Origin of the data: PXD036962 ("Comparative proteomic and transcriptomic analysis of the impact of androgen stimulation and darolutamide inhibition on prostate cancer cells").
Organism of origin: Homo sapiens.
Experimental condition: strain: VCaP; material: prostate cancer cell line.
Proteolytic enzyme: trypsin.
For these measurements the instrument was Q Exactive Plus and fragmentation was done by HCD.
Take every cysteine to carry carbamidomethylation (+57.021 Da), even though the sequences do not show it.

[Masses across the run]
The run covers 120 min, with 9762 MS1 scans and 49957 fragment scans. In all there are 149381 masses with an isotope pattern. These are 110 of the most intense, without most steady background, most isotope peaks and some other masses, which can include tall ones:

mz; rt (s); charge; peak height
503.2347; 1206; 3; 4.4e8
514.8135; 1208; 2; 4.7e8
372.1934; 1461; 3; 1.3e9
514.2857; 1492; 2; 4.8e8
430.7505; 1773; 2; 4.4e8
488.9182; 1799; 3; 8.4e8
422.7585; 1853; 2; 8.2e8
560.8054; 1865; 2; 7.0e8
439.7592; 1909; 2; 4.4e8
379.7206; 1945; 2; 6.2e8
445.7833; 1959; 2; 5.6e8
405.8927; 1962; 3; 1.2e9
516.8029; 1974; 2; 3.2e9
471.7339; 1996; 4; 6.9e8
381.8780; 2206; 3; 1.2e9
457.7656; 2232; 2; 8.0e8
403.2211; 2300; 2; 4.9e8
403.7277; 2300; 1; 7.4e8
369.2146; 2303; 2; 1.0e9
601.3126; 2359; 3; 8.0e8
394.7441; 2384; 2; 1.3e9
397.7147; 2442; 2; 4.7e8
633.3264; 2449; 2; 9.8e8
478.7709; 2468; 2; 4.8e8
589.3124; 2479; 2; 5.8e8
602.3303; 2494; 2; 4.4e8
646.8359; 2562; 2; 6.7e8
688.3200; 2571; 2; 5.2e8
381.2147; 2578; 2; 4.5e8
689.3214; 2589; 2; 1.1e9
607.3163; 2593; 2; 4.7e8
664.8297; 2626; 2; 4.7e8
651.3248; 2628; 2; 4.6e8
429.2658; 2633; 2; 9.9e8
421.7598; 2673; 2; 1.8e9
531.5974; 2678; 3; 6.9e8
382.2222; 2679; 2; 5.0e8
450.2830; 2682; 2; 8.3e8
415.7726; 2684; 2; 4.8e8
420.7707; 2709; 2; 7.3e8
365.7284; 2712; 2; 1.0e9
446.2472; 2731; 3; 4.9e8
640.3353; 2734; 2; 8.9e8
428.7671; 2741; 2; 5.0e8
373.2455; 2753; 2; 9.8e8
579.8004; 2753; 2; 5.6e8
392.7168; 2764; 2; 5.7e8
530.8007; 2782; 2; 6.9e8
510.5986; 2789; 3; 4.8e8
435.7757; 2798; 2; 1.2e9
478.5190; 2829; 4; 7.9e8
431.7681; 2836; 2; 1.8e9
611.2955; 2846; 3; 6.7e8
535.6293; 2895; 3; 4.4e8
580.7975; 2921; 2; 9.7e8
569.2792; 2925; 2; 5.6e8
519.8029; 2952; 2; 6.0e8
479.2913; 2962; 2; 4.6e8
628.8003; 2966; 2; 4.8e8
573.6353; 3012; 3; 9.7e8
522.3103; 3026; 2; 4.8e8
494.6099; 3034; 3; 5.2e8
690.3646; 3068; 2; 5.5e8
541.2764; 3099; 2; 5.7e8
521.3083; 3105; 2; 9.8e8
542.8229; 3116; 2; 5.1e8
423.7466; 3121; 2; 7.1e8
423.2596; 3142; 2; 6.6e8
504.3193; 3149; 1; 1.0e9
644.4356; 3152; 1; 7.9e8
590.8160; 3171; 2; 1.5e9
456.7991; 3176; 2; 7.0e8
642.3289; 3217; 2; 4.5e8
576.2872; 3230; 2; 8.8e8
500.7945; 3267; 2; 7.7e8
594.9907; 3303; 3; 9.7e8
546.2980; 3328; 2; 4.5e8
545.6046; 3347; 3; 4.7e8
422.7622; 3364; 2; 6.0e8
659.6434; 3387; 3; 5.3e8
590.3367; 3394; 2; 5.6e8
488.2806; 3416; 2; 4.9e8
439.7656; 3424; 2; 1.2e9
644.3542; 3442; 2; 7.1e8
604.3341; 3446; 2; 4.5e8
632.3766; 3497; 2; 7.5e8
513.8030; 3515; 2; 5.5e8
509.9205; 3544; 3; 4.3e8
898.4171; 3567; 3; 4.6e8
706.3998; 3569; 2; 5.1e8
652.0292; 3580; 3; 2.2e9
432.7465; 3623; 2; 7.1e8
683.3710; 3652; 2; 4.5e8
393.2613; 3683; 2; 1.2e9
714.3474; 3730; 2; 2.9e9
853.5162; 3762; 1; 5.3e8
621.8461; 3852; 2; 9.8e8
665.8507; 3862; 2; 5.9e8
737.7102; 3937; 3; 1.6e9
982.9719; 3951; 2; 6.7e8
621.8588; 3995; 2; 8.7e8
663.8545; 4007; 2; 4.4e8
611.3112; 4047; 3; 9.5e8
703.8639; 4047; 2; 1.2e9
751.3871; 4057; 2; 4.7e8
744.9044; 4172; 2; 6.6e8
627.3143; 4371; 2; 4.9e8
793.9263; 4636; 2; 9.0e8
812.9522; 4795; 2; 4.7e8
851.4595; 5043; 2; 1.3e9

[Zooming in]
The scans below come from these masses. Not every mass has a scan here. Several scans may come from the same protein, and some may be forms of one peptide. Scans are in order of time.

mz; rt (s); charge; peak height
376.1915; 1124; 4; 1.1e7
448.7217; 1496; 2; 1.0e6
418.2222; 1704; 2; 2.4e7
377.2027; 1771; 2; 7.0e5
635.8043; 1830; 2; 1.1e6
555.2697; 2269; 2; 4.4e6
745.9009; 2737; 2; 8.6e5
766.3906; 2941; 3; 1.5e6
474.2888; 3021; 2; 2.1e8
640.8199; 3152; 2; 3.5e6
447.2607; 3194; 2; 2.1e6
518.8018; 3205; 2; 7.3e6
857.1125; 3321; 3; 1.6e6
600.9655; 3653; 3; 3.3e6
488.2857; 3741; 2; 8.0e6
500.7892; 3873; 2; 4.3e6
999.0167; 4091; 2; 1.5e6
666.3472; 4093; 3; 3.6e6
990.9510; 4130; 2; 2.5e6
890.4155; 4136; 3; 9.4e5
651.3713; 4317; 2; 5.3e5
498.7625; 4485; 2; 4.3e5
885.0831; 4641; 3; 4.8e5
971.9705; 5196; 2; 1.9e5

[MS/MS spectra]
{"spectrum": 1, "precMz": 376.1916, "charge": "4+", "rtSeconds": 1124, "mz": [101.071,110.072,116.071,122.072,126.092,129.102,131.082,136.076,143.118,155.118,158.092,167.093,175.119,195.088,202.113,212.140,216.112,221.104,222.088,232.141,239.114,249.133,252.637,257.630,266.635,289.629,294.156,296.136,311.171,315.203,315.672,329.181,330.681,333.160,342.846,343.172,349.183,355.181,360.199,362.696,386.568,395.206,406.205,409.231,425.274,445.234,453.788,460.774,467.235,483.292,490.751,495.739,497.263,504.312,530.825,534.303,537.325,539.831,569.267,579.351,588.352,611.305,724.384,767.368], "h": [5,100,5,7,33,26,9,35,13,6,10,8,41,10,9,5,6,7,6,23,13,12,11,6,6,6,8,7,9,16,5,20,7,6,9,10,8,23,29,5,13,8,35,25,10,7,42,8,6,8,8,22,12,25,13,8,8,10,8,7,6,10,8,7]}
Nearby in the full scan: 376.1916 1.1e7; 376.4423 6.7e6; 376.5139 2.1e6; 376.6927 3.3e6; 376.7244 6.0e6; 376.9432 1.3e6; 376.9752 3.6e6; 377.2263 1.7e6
Fragment ions: {"175.119": "y(1) +R", "232.141": "y(2) +G", "360.199": "y(3) +Q", "497.263": "y(4) +H", "249.133": "y(4) 2+", "611.305": "y(5) +N", "724.384": "y(6) +L", "362.696": "y(6) 2+", "239.114": "b(2) +TH", "296.136": "b(3) +G", "395.206": "b(4) +V", "266.635": "b(5) 2+ +H", "158.092": "y(1)-NH3", "343.172": "y(3)-NH3", "221.104": "b(2)-H2O", "257.630": "b(5)-H2O 2+", "294.156": "int HGV", "101.071": "imm(Q)", "110.072": "imm(H)"}
Top hit: THGVHM(ox)VLNHQGR (prob. 99%)
From: Epithelial splicing regulatory protein 1 (ESRP1, Q6NXG1)

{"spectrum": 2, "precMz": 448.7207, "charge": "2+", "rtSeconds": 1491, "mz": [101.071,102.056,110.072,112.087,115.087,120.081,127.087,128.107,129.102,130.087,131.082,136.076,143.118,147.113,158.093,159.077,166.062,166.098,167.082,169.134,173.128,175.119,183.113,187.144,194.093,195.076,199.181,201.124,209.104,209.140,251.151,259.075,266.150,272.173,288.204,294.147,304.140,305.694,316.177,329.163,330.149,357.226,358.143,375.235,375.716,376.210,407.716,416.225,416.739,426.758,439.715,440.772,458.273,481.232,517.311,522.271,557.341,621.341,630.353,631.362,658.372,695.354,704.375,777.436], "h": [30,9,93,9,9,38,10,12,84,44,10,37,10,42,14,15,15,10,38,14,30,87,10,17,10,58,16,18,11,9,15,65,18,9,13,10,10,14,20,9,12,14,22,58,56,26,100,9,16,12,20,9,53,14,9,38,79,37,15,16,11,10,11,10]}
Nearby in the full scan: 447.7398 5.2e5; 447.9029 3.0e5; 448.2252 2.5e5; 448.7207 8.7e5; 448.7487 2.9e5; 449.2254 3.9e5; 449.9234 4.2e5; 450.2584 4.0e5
Fragment ions: {"175.119": "y(1) +R", "288.204": "y(2) +L", "375.235": "y(3) +S", "522.271": "y(4) +M(ox)", "621.341": "y(5) +V", "158.093": "y(1)-NH3", "357.226": "y(3)-H2O", "458.273": "y(4)-CH4SO", "557.341": "y(5)-CH4SO", "704.375": "y(6)-CH4SO", "259.075": "b(2)-NH3", "358.143": "b(3)-NH3", "101.071": "a(1)", "439.715": "precursor-H2O 2+", "112.087": "imm(R-NH3)"}
Top hit: QM(ox)VM(ox)SLR (prob. 99%)
From: E3 SUMO-protein ligase PIAS1 (PIAS1, O75925)

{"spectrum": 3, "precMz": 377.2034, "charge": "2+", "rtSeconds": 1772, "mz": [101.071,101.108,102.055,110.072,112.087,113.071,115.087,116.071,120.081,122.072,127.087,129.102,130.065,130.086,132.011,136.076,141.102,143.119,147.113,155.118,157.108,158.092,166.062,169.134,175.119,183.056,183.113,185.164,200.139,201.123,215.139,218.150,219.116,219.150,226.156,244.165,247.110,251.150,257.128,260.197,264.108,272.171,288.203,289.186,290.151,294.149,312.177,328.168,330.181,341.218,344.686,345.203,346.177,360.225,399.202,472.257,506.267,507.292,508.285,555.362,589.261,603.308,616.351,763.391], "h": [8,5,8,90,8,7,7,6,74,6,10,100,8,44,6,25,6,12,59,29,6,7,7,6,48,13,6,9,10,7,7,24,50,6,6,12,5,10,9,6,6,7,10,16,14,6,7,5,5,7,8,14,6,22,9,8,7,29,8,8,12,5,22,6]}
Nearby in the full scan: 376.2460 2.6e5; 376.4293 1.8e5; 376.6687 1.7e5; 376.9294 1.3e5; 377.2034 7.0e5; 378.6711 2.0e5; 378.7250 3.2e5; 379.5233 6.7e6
Fragment ions: {"147.113": "y(1) +K", "218.150": "y(2) +A", "289.186": "y(3) +A", "360.225": "y(4) +A", "507.292": "y(5) +F", "247.110": "b(2) +M(ox)V", "129.102": "y(1)-H2O", "130.086": "y(1)-NH3", "200.139": "y(2)-H2O", "201.123": "y(2)-NH3", "183.113": "b(2)-CH4SO", "330.181": "b(3)-CH4SO", "472.257": "b(5)-CH4SO", "219.116": "a(2)", "345.203": "precursor-CH4SO 2+", "290.151": "int FAA", "101.108": "imm(K)", "120.081": "imm(F)"}
Top hit: M(ox)VFAAAK (prob. 99%)
From: E3 ubiquitin-protein ligase RNF213 (RNF213, Q63HN8)

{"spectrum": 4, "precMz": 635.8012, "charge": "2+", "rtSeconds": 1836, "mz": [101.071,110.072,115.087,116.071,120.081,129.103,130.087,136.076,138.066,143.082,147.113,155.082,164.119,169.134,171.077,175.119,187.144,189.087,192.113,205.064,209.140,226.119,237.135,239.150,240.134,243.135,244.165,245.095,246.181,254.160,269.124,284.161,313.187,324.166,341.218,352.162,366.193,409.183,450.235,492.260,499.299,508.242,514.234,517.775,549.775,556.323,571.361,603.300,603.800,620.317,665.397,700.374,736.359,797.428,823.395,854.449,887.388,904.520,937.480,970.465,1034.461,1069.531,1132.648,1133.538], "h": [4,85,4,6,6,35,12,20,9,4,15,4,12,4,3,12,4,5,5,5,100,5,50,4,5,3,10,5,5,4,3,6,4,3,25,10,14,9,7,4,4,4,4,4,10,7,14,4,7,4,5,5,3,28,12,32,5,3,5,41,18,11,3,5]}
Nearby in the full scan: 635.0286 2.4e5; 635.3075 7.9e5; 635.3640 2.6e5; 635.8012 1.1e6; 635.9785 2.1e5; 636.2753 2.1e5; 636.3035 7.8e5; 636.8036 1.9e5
Fragment ions: {"147.113": "y(1) +K", "514.234": "y(4) +M(ox)GY", "887.388": "y(8)", "1034.461": "y(9) +F", "1133.538": "y(10) +V", "237.135": "b(2) +HV", "129.103": "y(1)-H2O", "130.087": "y(1)-NH3", "450.235": "y(4)-CH4SO", "736.359": "y(7)-CH4SO", "823.395": "y(8)-CH4SO", "970.465": "y(9)-CH4SO", "1069.531": "y(10)-CH4SO", "366.193": "b(3)-H2O", "209.140": "a(2)", "603.800": "precursor-CH4SO 2+", "205.064": "int M(ox)G", "110.072": "imm(H)", "120.081": "imm(F)", "136.076": "imm(Y)"}
Top hit: HVFSANTM(ox)GYK (prob. 99%)
From: E3 SUMO-protein ligase ZNF451 (ZNF451, Q9Y4E5)
Probable second peptide in the scan: GGGPM(ox)GPGSGPNLR, charge 2, m/z 635.31; its peaks: y(1) 175.119, b(4) 269.124, y(4) 499.299, y(5) 556.323, y(7) 700.374, y(8) 797.428, y(9) 854.449

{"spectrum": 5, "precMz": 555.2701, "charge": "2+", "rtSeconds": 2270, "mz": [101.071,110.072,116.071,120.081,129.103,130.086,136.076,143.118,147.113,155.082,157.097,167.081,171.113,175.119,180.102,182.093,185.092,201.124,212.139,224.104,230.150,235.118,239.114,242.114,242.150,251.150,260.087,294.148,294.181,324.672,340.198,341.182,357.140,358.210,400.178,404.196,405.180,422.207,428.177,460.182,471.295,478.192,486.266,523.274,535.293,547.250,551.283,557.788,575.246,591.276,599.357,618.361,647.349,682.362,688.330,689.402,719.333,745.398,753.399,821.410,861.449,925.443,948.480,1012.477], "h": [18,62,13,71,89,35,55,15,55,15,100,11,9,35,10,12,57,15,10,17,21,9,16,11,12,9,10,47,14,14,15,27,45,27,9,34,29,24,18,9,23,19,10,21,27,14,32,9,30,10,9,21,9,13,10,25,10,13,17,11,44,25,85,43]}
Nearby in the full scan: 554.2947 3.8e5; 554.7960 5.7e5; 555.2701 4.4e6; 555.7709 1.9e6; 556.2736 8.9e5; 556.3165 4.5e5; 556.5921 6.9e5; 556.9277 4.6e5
Fragment ions: {"147.113": "y(1) +K", "294.148": "y(2) +M(ox)", "422.207": "y(3) +Q", "535.293": "y(4) +I", "682.362": "y(5) +F", "753.399": "y(6) +A", "925.443": "y(8) +GD", "1012.477": "y(9) +S", "185.092": "b(2) +PS", "242.114": "b(3) +G", "357.140": "b(4) +D", "428.177": "b(5) +A", "575.246": "b(6) +F", "688.330": "b(7) +I", "129.103": "y(1)-H2O", "130.086": "y(1)-NH3", "230.150": "y(2)-CH4SO", "358.210": "y(3)-CH4SO", "404.196": "y(3)-H2O", "405.180": "y(3)-NH3", "471.295": "y(4)-CH4SO", "618.361": "y(5)-CH4SO", "689.402": "y(6)-CH4SO", "861.449": "y(8)-CH4SO", "948.480": "y(9)-CH4SO", "167.081": "b(2)-H2O", "224.104": "b(3)-H2O", "157.097": "a(2)", "547.250": "a(6)", "242.150": "int IQ", "260.087": "int SGD", "101.071": "imm(Q)", "120.081": "imm(F)"}
Top hit: PSGDAFIQM(ox)K (prob. 99%)
From: Epithelial splicing regulatory protein 1 (ESRP1, Q6NXG1)

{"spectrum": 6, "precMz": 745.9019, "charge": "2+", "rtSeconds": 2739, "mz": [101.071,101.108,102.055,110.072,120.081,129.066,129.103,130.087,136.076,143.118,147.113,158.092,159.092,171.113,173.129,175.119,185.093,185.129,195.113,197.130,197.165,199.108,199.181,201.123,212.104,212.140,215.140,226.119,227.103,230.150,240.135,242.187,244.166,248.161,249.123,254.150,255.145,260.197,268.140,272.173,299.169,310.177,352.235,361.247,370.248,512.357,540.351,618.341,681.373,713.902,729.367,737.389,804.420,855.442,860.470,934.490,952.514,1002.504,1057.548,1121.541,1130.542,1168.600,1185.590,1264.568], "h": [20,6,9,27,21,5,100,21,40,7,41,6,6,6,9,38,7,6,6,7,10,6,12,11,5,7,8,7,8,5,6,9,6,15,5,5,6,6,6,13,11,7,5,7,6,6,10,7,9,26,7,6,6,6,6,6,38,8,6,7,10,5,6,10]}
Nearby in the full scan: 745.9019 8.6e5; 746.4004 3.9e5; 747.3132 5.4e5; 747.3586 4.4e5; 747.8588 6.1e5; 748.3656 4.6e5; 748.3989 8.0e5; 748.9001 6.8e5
Fragment ions: {"147.113": "y(1) +K", "248.161": "y(2) +T", "361.247": "y(3) +L", "618.341": "y(5) +EQ", "860.470": "y(7) +LE", "1121.541": "y(9) +NM(ox)", "242.187": "b(2) +KL", "370.248": "b(3) +Q", "1002.504": "b(8)", "1130.542": "b(9) +Q", "129.103": "y(1)-H2O", "130.087": "y(1)-NH3", "230.150": "y(2)-H2O", "729.367": "y(6)-H2O", "1057.548": "y(9)-CH4SO", "352.235": "b(3)-H2O", "855.442": "b(7)-H2O", "101.108": "a(1)", "713.902": "precursor-CH4SO 2+", "737.389": "precursor-NH3 2+", "101.071": "imm(Q)", "102.055": "imm(E)"}
Top hit: KLQNM(ox)LEEQLTK (prob. 99%)
From: GRIP1-associated protein 1 (GRIPAP1, Q4V328)

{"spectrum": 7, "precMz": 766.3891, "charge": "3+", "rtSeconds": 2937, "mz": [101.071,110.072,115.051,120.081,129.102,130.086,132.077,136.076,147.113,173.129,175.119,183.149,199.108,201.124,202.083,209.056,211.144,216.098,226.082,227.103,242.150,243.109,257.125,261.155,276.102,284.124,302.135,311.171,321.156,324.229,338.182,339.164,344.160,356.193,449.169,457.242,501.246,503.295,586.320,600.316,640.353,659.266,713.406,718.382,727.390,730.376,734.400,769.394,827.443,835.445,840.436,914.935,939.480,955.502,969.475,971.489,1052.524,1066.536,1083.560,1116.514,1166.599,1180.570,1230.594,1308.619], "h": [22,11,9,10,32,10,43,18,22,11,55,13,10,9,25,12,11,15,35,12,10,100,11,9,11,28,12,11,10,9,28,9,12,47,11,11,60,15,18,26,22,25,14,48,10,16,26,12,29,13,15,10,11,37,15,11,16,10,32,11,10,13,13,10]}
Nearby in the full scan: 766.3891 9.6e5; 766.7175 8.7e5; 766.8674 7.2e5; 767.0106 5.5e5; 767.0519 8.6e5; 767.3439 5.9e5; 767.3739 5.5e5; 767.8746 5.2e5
Fragment ions: {"175.119": "y(1) +R", "503.295": "y(4) +NTL", "640.353": "y(5) +H", "769.394": "y(6) +E", "840.436": "y(7) +A", "969.475": "y(8) +E", "1116.514": "y(9) +M(ox)", "914.935": "y(15) 2+", "243.109": "b(2) +NQ", "356.193": "b(3) +I", "1180.570": "y(10)-CH4SO", "226.082": "b(2)-NH3", "338.182": "b(3)-H2O", "339.164": "b(3)-NH3", "344.160": "int SQQ", "457.242": "int LSQQ", "101.071": "imm(Q)", "110.072": "imm(H)"}
Top hit: NQILSQQLQQM(ox)EAEHNTLR (prob. 90%)
From: Golgin subfamily B member 1 (GOLGB1, Q14789)

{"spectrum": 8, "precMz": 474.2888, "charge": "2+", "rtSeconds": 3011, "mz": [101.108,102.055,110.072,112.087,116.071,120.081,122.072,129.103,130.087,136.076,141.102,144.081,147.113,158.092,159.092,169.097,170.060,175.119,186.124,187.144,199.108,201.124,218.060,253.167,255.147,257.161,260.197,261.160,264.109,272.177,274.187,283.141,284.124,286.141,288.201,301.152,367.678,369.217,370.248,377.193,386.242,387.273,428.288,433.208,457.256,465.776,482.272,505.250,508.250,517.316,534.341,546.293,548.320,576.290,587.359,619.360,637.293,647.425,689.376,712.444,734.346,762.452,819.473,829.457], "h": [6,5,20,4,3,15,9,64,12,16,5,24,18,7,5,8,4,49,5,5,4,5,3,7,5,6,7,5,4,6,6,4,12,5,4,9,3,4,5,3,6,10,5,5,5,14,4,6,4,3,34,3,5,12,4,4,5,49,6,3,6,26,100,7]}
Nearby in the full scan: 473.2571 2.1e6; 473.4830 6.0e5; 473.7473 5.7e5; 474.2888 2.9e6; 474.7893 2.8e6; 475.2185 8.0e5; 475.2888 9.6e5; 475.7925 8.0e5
Fragment ions: {"175.119": "y(1) +R", "274.187": "y(2) +V", "387.273": "y(3) +L", "534.341": "y(4) +F", "647.425": "y(5) +I", "762.452": "y(6) +D", "819.473": "y(7) +G", "186.124": "b(2) +KG", "301.152": "b(3) +D", "158.092": "y(1)-NH3", "257.161": "y(2)-NH3", "370.248": "y(3)-NH3", "517.316": "y(4)-NH3", "169.097": "b(2)-NH3", "283.141": "b(3)-H2O", "284.124": "b(3)-NH3", "199.108": "b(4)-NH3 2+", "101.108": "a(1)", "465.776": "precursor-NH3 2+", "261.160": "int IF", "286.141": "int GDI", "433.208": "int GDIF", "112.087": "imm(R-NH3)", "120.081": "imm(F)"}
Top hit: KGDIFLVR (prob. 99%)
From: Transitional endoplasmic reticulum ATPase (VCP, P55072)

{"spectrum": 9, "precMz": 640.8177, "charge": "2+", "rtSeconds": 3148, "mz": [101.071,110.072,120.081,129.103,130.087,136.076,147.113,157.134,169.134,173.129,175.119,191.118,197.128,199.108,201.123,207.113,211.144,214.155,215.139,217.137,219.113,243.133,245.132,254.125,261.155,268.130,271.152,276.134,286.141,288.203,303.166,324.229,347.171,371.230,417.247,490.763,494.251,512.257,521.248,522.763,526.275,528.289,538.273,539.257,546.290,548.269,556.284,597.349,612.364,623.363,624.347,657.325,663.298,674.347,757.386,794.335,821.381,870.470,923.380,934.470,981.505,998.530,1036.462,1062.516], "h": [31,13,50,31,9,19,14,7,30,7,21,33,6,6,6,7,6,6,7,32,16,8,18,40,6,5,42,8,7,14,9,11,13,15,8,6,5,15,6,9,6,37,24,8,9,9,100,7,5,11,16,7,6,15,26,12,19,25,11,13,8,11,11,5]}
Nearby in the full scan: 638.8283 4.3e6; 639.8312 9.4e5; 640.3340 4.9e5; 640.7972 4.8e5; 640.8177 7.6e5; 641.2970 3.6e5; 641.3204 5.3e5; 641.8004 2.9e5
Fragment ions: {"175.119": "y(1) +R", "288.203": "y(2) +L", "417.247": "y(3) +E", "546.290": "y(4) +E", "674.347": "y(5) +Q", "821.381": "y(6) +M(ox)", "934.470": "y(7) +I", "1062.516": "y(8) +Q", "219.113": "b(2) +AF", "347.171": "b(3) +Q", "657.325": "y(5)-NH3", "757.386": "y(6)-CH4SO", "870.470": "y(7)-CH4SO", "998.530": "y(8)-CH4SO", "522.763": "y(8)-H2O 2+", "191.118": "a(2)", "101.071": "imm(Q)", "120.081": "imm(F)"}
Top hit: AFQIM(ox)QEELR (prob. 99%)
From: Golgin subfamily B member 1 (GOLGB1, Q14789)

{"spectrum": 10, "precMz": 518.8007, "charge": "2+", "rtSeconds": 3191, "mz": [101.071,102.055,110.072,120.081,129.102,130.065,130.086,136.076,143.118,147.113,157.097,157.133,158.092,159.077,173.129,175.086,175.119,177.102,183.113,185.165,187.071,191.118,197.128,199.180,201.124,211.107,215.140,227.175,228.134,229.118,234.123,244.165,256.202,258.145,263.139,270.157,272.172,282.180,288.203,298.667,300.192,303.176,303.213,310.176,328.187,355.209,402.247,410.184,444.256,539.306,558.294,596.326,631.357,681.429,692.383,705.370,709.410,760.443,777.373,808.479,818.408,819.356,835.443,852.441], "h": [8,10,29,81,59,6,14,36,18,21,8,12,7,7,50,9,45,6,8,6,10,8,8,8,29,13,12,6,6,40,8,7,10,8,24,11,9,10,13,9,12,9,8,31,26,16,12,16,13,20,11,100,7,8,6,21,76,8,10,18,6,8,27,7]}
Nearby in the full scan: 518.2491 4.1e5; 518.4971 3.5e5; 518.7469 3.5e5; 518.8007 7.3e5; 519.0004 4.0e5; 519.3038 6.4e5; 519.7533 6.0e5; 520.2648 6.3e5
Fragment ions: {"175.119": "y(1) +R", "303.176": "y(2) +Q", "402.247": "y(3) +V", "539.306": "y(4) +H", "270.157": "y(4) 2+", "596.326": "y(5) +G", "298.667": "y(5) 2+", "709.410": "y(6) +L", "355.209": "y(6) 2+", "808.479": "y(7) +V", "229.118": "b(2) +(fo)-VT", "328.187": "b(3) +V", "158.092": "y(1)-NH3", "692.383": "y(6)-NH3", "211.107": "b(2)-H2O", "310.176": "b(3)-H2O", "201.124": "a(2)", "300.192": "a(3)", "228.134": "int VQ", "101.071": "imm(Q)", "110.072": "imm(H)"}
Top hit: (fo)-VTVLGHVQR (prob. 80%) / VT(fo)VLGHVQR (prob. 5%)
Too few site-determining ions to place the modification firmly.
From: ATP-dependent 6-phosphofructokinase, muscle type (PFKM, P08237) (or a close relative)

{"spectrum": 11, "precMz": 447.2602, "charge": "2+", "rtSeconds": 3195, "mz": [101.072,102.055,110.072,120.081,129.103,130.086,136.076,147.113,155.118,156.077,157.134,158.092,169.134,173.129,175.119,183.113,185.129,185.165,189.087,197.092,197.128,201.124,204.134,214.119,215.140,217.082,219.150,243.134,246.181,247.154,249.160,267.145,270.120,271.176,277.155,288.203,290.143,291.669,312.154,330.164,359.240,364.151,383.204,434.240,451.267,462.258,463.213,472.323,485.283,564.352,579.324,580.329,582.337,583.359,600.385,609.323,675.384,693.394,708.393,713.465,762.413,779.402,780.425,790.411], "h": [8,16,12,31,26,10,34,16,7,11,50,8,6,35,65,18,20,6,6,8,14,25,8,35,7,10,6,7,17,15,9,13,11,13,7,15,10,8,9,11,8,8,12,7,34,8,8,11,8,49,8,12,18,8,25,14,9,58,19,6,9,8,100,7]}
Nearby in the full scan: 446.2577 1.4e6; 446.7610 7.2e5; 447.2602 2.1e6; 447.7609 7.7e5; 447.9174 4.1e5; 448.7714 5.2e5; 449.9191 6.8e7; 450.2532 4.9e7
Fragment ions: {"175.119": "y(1) +R", "288.203": "y(2) +L", "451.267": "y(3) +Y", "564.352": "y(4) +L", "693.394": "y(5) +E", "780.425": "y(6) +S", "201.124": "b(2) +LS", "330.164": "b(3) +E", "158.092": "y(1)-NH3", "271.176": "y(2)-NH3", "434.240": "y(3)-NH3", "675.384": "y(5)-H2O", "762.413": "y(6)-H2O", "183.113": "b(2)-H2O", "312.154": "b(3)-H2O", "173.129": "a(2)", "189.087": "int SE-CO", "215.140": "int EL-CO", "217.082": "int SE", "243.134": "int EL", "249.160": "int LY-CO", "277.155": "int LY", "102.055": "imm(E)", "136.076": "imm(Y)"}
Top hit: LSELYLR (prob. 99%)
From: Cilia- and flagella-associated protein 410 (CFAP410, O43822)

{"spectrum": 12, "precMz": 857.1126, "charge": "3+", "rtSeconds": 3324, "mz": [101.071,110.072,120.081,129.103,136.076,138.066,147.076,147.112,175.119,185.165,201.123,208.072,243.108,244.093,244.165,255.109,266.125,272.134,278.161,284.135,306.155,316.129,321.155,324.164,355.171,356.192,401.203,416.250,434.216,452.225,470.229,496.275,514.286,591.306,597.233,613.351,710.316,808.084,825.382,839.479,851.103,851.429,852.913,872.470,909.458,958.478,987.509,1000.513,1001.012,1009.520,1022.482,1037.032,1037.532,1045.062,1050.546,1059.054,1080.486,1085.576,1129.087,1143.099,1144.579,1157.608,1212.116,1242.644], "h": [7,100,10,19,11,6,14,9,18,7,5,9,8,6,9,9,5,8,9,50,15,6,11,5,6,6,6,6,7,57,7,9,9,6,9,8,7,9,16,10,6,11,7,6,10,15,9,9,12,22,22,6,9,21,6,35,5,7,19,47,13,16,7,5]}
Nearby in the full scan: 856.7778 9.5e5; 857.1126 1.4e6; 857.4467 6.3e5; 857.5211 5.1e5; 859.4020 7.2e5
Fragment ions: {"147.076": "y(1) +Q", "284.135": "y(2) +H", "355.171": "y(3) +A", "452.225": "y(4) +P", "872.470": "y(16) 2+", "272.134": "b(2) +DR", "825.382": "b(7)", "591.306": "b(10) 2+ +ISR", "852.913": "b(15) 2+", "909.458": "b(16) 2+ +L", "1009.520": "b(18) 2+ +VT", "1059.054": "b(19) 2+ +V", "1143.099": "b(21) 2+ +PA", "266.125": "y(2)-H2O", "434.216": "y(4)-H2O", "255.109": "b(2)-NH3", "1000.513": "b(18)-H2O 2+", "1001.012": "b(18)-NH3 2+", "1050.546": "b(19)-NH3 2+", "851.103": "precursor-NH3 3+", "201.123": "int IS", "243.108": "int QN", "306.155": "int PAH", "101.071": "imm(Q)", "110.072": "imm(H)"}
Top hit: DRPQNVDISRPPEEALVTVPAHQ at M+1 (prob. 90%)
From: 6-phosphofructo-2-kinase/fructose-2,6-bisphosphatase 4 (PFKFB4, Q16877)

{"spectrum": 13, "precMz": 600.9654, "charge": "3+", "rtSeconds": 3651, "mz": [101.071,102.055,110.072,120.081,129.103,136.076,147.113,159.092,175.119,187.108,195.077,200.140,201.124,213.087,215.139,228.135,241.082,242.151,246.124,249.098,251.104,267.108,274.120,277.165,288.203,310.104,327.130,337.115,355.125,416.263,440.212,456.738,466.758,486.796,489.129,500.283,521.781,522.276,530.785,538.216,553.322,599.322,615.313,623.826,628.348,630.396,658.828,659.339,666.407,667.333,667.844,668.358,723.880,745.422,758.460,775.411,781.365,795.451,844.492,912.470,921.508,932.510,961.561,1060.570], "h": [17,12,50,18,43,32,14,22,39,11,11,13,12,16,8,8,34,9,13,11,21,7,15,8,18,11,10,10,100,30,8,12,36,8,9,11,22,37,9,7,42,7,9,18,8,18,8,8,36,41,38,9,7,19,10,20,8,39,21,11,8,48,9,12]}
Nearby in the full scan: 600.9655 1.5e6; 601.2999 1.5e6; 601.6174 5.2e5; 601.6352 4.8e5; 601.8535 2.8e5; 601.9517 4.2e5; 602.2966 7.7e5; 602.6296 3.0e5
Fragment ions: {"175.119": "y(1) +R", "288.203": "y(2) +L", "416.263": "y(3) +Q", "553.322": "y(4) +H", "277.165": "y(4) 2+", "666.407": "y(5) +L", "795.451": "y(6) +E", "932.510": "y(7) +H", "466.758": "y(7) 2+", "1060.570": "y(8) +Q", "530.785": "y(8) 2+", "623.826": "y(9) 2+ +W", "723.880": "y(11) 2+ +LS", "241.082": "b(2) +(pyro)-QE", "355.125": "b(3) +N", "521.781": "y(8)-H2O 2+", "522.276": "y(8)-NH3 2+", "615.313": "y(9)-NH3 2+", "658.828": "y(10)-NH3 2+", "337.115": "b(3)-H2O", "538.216": "b(5)-NH3", "213.087": "a(2)", "327.130": "a(3)", "200.140": "int NL-CO", "201.124": "int LS", "228.135": "int NL", "242.151": "int QL", "246.124": "int SW-CO", "249.098": "int HE-H2O", "267.108": "int HE", "274.120": "int SW", "101.071": "imm(Q)", "102.055": "imm(E)", "110.072": "imm(H)", "159.092": "imm(W)"}
Top hit: (pyro)-QENLSWQHELHQLR (prob. 99%)
From: Golgin subfamily B member 1 (GOLGB1, Q14789)

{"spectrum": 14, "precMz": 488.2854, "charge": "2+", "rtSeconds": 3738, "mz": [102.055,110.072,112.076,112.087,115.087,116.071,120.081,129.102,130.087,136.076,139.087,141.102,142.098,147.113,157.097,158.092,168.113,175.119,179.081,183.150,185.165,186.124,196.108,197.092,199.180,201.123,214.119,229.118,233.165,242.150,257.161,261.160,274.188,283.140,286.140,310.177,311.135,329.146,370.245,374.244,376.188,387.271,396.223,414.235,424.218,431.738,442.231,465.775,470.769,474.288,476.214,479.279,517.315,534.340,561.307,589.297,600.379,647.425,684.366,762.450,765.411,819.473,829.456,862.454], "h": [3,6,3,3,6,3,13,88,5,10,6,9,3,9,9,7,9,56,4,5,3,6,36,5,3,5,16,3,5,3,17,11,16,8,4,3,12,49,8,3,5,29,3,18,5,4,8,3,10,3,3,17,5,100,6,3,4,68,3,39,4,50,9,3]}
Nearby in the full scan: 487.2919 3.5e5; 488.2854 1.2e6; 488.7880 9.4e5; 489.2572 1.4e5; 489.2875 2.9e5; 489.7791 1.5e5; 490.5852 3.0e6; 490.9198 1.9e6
Compared with scan 8, this peptide measures about 27.99 Da heavier. The peaks in common include scan 8's y(1), y(2), y(3), y(4), y(5), y(6) and y(7). Moved by the same mass: scan 8's b(2) to 214.119, b(3) to 329.146.
Fragment ions: {"175.119": "y(1) +R", "274.188": "y(2) +V", "387.271": "y(3) +L", "534.340": "y(4) +F", "647.425": "y(5) +I", "762.450": "y(6) +D", "819.473": "y(7) +G", "157.097": "b(1) +(fo)-K", "214.119": "b(2) +G", "329.146": "b(3) +D", "442.231": "b(4) +I", "589.297": "b(5) +F", "158.092": "y(1)-NH3", "257.161": "y(2)-NH3", "370.245": "y(3)-NH3", "517.315": "y(4)-NH3", "196.108": "b(2)-H2O", "197.092": "b(2)-NH3", "311.135": "b(3)-H2O", "424.218": "b(4)-H2O", "684.366": "b(6)-H2O", "129.102": "a(1)", "186.124": "a(2)", "414.235": "a(4)", "561.307": "a(5)", "479.279": "precursor-H2O 2+", "201.123": "int DI-CO", "229.118": "int DI", "233.165": "int IF-CO", "261.160": "int IF", "286.140": "int GDI", "374.244": "int IFL", "376.188": "int DIF", "112.087": "imm(R-NH3)", "120.081": "imm(F)"}
Top hit: (fo)-KGDIFLVR (prob. 90%)
From: Transitional endoplasmic reticulum ATPase (VCP, P55072)

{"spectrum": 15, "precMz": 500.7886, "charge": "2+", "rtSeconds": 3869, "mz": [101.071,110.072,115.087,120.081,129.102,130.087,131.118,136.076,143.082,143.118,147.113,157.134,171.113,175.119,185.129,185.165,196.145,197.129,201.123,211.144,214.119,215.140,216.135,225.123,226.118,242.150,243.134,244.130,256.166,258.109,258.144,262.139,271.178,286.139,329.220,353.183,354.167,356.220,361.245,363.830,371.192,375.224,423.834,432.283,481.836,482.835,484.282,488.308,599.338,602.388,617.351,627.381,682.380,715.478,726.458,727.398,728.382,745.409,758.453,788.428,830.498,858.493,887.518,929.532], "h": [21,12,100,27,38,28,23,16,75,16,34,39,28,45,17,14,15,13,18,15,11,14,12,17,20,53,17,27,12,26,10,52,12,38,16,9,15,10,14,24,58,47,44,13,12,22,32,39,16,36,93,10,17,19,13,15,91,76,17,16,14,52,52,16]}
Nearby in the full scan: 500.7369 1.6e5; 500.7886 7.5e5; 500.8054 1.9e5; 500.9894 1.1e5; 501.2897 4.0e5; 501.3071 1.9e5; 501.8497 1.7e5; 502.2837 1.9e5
Fragment ions: {"147.113": "y(1) +K", "262.139": "y(2) +S(fo)", "375.224": "y(3) +L", "488.308": "y(4) +L", "617.351": "y(5) +E", "745.409": "y(6) +Q", "858.493": "y(7) +L", "929.532": "y(8) +A", "143.082": "b(2) +AA", "256.166": "b(3) +L", "129.102": "y(1)-H2O", "130.087": "y(1)-NH3", "244.130": "y(2)-H2O", "599.338": "y(5)-H2O", "727.398": "y(6)-H2O", "728.382": "y(6)-NH3", "115.087": "a(2)", "157.134": "int AL-CO", "185.129": "int AL", "215.140": "int EL-CO", "225.123": "int EL-H2O", "242.150": "int LQ", "243.134": "int EL", "258.109": "int QE", "353.183": "int LQE-H2O", "356.220": "int ELL", "371.192": "int LQE", "101.071": "imm(Q)"}
Top hit: AALQELLS(fo)K (prob. 90%)
From: Small ribosomal subunit protein eS25 (RPS25, P62851)

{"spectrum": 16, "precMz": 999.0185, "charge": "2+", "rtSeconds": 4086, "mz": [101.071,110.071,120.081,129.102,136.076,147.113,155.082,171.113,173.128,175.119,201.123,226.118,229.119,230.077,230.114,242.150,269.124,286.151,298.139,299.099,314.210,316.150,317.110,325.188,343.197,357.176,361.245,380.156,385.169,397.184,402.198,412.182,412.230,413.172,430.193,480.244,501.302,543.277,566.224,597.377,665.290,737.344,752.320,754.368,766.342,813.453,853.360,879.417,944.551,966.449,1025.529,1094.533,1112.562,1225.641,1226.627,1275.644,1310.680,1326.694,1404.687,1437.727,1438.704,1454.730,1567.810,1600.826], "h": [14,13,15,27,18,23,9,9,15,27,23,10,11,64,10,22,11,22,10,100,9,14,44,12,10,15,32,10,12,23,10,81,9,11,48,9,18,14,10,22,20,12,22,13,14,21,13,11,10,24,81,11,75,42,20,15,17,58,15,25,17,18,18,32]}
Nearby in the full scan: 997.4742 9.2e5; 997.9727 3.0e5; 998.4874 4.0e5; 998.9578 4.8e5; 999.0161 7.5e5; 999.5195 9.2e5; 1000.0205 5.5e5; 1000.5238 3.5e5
Fragment ions: {"147.113": "y(1) +K", "361.245": "y(3) +TL", "597.377": "y(5) +HV", "813.453": "y(7) +SE", "1025.529": "y(9) +PD", "1112.562": "y(10) +S", "1225.641": "y(11) +L", "1326.694": "y(12) +T", "230.077": "b(2) +ND", "317.110": "b(3) +S", "430.193": "b(4) +L", "543.277": "b(5) +L", "129.102": "y(1)-H2O", "1437.727": "y(13)-NH3", "299.099": "b(3)-H2O", "412.182": "b(4)-H2O", "413.172": "b(4)-NH3", "754.368": "b(7)-H2O", "402.198": "a(4)", "173.128": "int SL-CO", "201.123": "int SL", "230.114": "int QT", "242.150": "int LQ", "298.139": "int DSL-H2O", "314.210": "int SLL", "316.150": "int DSL", "325.188": "int LQT-H2O", "343.197": "int LQT", "566.224": "int PDSEH", "665.290": "int PDSEHV", "101.071": "imm(Q)", "110.071": "imm(H)"}
Top hit: NDSLLQTLSPDSEHVTLK (prob. 99%)
From: A-kinase anchor protein 9 (AKAP9, Q99996)

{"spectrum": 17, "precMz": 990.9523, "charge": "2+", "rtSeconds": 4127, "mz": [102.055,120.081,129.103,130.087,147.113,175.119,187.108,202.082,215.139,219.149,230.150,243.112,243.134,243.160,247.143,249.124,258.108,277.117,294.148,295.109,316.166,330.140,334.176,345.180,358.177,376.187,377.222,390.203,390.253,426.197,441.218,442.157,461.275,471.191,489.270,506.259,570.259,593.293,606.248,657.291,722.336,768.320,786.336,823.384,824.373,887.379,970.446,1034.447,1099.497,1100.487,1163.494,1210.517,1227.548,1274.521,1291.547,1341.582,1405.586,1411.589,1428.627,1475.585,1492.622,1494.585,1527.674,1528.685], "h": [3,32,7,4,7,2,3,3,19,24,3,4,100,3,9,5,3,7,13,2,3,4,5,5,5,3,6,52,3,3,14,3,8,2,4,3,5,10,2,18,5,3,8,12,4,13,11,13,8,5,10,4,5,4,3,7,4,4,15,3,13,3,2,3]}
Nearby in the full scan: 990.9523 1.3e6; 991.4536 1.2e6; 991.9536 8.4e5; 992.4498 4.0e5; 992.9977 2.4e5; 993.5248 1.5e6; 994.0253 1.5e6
Fragment ions: {"147.113": "y(1) +K", "294.148": "y(2) +M(ox)", "441.218": "y(3) +F", "570.259": "y(4) +E", "657.291": "y(5) +S", "786.336": "y(6) +E", "887.379": "y(7) +T", "1034.447": "y(8) +F", "1163.494": "y(9) +E", "1291.547": "y(10) +Q", "1405.586": "y(11) +N", "1492.622": "y(12) +S", "243.134": "b(2) +LE", "390.203": "b(3) +F", "489.270": "b(4) +V", "129.103": "y(1)-H2O", "130.087": "y(1)-NH3", "230.150": "y(2)-CH4SO", "277.117": "y(2)-NH3", "506.259": "y(4)-CH4SO", "593.293": "y(5)-CH4SO", "722.336": "y(6)-CH4SO", "768.320": "y(6)-H2O", "823.384": "y(7)-CH4SO", "970.446": "y(8)-CH4SO", "1099.497": "y(9)-CH4SO", "1227.548": "y(10)-CH4SO", "1274.521": "y(10)-NH3", "1428.627": "y(12)-CH4SO", "1475.585": "y(12)-NH3", "215.139": "a(2)", "461.275": "a(4)", "187.108": "int VS", "202.082": "int SN", "219.149": "int FV-CO", "247.143": "int FV", "249.124": "int FT", "258.108": "int QE", "295.109": "int FM(ox)", "316.166": "int FVS-H2O", "330.140": "int SNQ", "334.176": "int FVS", "358.177": "int EFV-H2O", "376.187": "int EFV", "102.055": "imm(E)", "120.081": "imm(F)"}
Top hit: LEFVSNQEFTESEFM(ox)K (prob. 99%)
From: RNA polymerase-associated protein RTF1 homolog (RTF1, Q92541)

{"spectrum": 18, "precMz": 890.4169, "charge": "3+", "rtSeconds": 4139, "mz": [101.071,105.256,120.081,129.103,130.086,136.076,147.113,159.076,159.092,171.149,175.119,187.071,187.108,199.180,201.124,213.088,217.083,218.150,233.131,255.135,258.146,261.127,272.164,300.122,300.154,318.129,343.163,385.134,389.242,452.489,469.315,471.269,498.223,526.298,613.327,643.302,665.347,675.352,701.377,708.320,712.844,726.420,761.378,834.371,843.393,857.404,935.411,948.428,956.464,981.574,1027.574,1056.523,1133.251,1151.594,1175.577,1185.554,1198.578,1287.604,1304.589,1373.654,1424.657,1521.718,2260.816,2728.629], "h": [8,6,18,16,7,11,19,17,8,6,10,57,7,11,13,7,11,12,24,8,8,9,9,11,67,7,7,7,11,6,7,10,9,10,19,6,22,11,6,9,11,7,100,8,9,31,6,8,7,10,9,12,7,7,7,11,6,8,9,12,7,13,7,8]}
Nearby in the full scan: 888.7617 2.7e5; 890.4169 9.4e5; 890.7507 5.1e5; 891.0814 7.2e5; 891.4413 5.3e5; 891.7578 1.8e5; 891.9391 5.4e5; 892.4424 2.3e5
Fragment ions: {"147.113": "y(1) +K", "389.242": "y(3) +LE", "526.298": "y(4) +H", "613.327": "y(5) +S", "726.420": "y(6) +L", "1056.523": "y(9) +ENS", "1185.554": "y(10) +E", "1373.654": "y(12) +ST", "187.071": "b(2) +DA", "300.154": "b(3) +L", "129.103": "y(1)-H2O", "130.086": "y(1)-NH3", "258.146": "y(2)-H2O", "255.135": "y(4)-NH3 2+", "159.076": "a(2)", "272.164": "a(3)", "300.122": "int SET-H2O", "318.129": "int SET", "120.081": "imm(F)"}
Top hit: DALLSETAFSM(ox)NSTEENSLSHLEK (prob. 90%)
From: Golgin subfamily B member 1 (GOLGB1, Q14789)

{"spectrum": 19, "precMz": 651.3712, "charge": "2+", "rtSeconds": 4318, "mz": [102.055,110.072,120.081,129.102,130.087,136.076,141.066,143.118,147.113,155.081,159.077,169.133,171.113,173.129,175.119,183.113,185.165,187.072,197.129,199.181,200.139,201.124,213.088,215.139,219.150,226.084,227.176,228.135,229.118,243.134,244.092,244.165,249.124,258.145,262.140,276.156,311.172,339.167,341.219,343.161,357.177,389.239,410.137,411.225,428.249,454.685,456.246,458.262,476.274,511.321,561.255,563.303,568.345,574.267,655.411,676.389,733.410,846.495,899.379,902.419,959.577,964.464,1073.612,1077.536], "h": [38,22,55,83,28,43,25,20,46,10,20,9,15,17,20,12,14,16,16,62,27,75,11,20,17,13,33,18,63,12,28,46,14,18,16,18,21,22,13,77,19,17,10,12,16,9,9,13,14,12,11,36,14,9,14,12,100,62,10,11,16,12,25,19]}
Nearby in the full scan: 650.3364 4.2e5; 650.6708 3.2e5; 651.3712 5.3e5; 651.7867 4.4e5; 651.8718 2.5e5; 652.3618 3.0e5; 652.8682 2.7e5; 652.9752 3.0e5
Fragment ions: {"147.113": "y(1) +K", "276.156": "y(2) +E", "389.239": "y(3) +L", "476.274": "y(4) +S", "563.303": "y(5) +S", "676.389": "y(6) +I", "733.410": "y(7) +G", "846.495": "y(8) +L", "959.577": "y(9) +L", "1073.612": "y(10) +N", "229.118": "b(2) +VE", "343.161": "b(3) +N", "456.246": "b(4) +L", "129.102": "y(1)-H2O", "130.087": "y(1)-NH3", "258.145": "y(2)-H2O", "458.262": "y(4)-H2O", "201.124": "a(2)", "428.249": "a(4)", "339.167": "int ENL-H2O", "341.219": "int NLL", "357.177": "int ENL", "102.055": "imm(E)"}
Top hit: VENLLGISSLEK (prob. 99%)
From: Hexosaminidase D (HEXD, Q8WVB3)

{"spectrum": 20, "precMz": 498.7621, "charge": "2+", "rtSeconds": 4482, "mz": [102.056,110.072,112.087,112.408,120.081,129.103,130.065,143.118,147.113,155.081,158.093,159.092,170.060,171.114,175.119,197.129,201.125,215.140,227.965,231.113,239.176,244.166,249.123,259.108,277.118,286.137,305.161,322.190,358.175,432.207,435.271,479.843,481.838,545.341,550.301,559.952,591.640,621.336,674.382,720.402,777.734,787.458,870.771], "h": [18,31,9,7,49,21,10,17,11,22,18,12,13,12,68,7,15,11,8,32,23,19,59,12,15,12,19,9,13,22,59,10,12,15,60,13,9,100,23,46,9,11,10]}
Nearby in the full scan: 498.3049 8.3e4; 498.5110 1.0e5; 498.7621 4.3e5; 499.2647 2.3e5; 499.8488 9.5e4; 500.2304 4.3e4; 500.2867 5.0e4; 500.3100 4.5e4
Fragment ions: {"175.119": "y(1) +R", "322.190": "y(2) +F", "435.271": "y(3) +I", "550.301": "y(4) +D", "621.336": "y(5) +A", "720.402": "y(6) +V", "277.118": "b(2) +EF", "158.093": "y(1)-NH3", "305.161": "y(2)-NH3", "259.108": "b(2)-H2O", "358.175": "b(3)-H2O", "102.056": "a(1)", "249.123": "a(2)", "143.118": "int VA-CO", "171.114": "int VA", "112.087": "imm(R-NH3)", "120.081": "imm(F)"}
Top hit: EFVADIFR (prob. 99%)
From: DDB1- and CUL4-associated factor 15 (DCAF15, Q66K64)

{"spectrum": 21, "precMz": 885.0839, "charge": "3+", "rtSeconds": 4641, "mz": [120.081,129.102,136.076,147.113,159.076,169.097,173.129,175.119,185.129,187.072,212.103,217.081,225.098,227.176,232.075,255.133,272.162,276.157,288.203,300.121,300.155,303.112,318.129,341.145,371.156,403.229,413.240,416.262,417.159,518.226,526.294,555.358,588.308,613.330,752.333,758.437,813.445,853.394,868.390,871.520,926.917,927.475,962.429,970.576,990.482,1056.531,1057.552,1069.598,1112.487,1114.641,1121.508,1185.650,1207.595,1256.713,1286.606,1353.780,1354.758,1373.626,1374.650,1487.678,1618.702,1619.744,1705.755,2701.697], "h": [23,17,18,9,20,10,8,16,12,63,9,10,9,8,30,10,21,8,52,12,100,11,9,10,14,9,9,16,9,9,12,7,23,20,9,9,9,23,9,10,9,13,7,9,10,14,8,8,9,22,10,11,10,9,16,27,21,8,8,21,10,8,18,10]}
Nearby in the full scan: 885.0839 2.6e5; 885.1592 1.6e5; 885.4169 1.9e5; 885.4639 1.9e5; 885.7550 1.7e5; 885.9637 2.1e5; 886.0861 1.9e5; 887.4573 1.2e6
Relative to scan 18, this peptide measures about 16.00 Da lighter. Recurring here: scan 18's b(2), b(3), y(1), y(4), y(5) and y(9).
Fragment ions: {"147.113": "y(1) +K", "276.157": "y(2) +E", "526.294": "y(4) +HL", "613.330": "y(5) +S", "813.445": "y(7) +SL", "927.475": "y(8) +N", "1056.531": "y(9) +E", "1286.606": "y(11) +TE", "1487.678": "y(13) +NS", "1705.755": "y(15) +SM", "853.394": "y(15) 2+", "926.917": "y(16) 2+ +F", "962.429": "y(17) 2+ +A", "187.072": "b(2) +DA", "300.155": "b(3) +L", "413.240": "b(4) +L", "129.102": "y(1)-H2O", "1112.487": "y(20)-NH3 2+", "159.076": "a(2)", "272.162": "a(3)", "185.129": "int AL", "217.081": "int SE", "225.098": "int SH", "227.176": "int LL", "300.121": "int SET-H2O", "318.129": "int SET", "120.081": "imm(F)"}
Top hit: DALLSETAFSMNSTEENSLSHLEK (prob. 99%)
From: Golgin subfamily B member 1 (GOLGB1, Q14789)

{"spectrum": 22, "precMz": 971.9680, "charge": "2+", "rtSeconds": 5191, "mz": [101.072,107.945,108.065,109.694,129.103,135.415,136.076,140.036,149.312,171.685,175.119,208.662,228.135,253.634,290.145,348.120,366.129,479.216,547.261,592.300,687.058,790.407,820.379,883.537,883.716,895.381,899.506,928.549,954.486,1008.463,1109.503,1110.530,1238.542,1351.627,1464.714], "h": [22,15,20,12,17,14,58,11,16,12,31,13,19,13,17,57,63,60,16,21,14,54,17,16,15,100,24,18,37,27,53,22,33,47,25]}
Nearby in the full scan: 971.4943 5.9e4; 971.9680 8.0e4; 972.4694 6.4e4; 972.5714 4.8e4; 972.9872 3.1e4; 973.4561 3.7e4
Fragment ions: {"175.119": "y(1) +R", "290.145": "y(2) +S(fo)", "895.381": "y(7)", "1008.463": "y(8) +L", "1109.503": "y(9) +T", "1238.542": "y(10) +E", "1351.627": "y(11) +L", "1464.714": "y(12) +I", "366.129": "b(3) +DSY", "479.216": "b(4) +L", "592.300": "b(5) +I", "348.120": "b(3)-H2O", "136.076": "imm(Y)"}
Top hit: DSYLILETLPTEYDS(fo)R (prob. 90%)
From: 26S proteasome regulatory subunit 6A (PSMC3, P17980)

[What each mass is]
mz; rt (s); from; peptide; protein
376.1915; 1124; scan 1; THGVHM(ox)VLNHQGR; ESRP1
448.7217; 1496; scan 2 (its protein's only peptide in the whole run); QM(ox)VM(ox)SLR; PIAS1 (rests on one peptide)
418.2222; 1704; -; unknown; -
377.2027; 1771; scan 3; M(ox)VFAAAK; RNF213
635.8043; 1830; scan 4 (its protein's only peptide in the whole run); HVFSANTM(ox)GYK; ZNF451 (rests on one peptide)
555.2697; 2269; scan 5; PSGDAFIQM(ox)K; ESRP1
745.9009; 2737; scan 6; KLQNM(ox)LEEQLTK; GRIPAP1
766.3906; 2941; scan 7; NQILSQQLQQM(ox)EAEHNTLR; GOLGB1
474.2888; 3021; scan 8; KGDIFLVR; VCP
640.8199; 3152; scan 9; AFQIM(ox)QEELR; GOLGB1
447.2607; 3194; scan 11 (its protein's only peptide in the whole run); LSELYLR; CFAP410 (rests on one peptide)
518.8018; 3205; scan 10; (fo)-VTVLGHVQR (site uncertain); PFKM (or a close relative)
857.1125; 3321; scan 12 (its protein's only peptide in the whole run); DRPQNVDISRPPEEALVTVPAHQ at M+1; PFKFB4 (rests on one peptide)
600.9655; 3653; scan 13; (pyro)-QENLSWQHELHQLR; GOLGB1
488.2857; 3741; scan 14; (fo)-KGDIFLVR; VCP
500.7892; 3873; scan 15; AALQELLS(fo)K; RPS25
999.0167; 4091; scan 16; NDSLLQTLSPDSEHVTLK; AKAP9
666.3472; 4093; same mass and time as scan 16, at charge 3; NDSLLQTLSPDSEHVTLK; AKAP9
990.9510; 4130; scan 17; LEFVSNQEFTESEFM(ox)K; RTF1
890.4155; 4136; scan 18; DALLSETAFSM(ox)NSTEENSLSHLEK; GOLGB1
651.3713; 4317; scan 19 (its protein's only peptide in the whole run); VENLLGISSLEK; HEXD (rests on one peptide)
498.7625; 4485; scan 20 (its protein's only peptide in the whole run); EFVADIFR; DCAF15 (rests on one peptide)
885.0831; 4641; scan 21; DALLSETAFSMNSTEENSLSHLEK; GOLGB1
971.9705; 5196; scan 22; DSYLILETLPTEYDS(fo)R; PSMC3

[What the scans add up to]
- Scans 1 and 5: 2 peptides of Epithelial splicing regulatory protein 1 (ESRP1, Q6NXG1). These scans cover residues 474-496 of its 681 residues.
- Scans 7, 9, 13, 18 and 21: 4 peptides of Golgin subfamily B member 1 (GOLGB1, Q14789). These scans cover residues 289-307, 2782-2805 and 2930-2953 of its 3259 residues.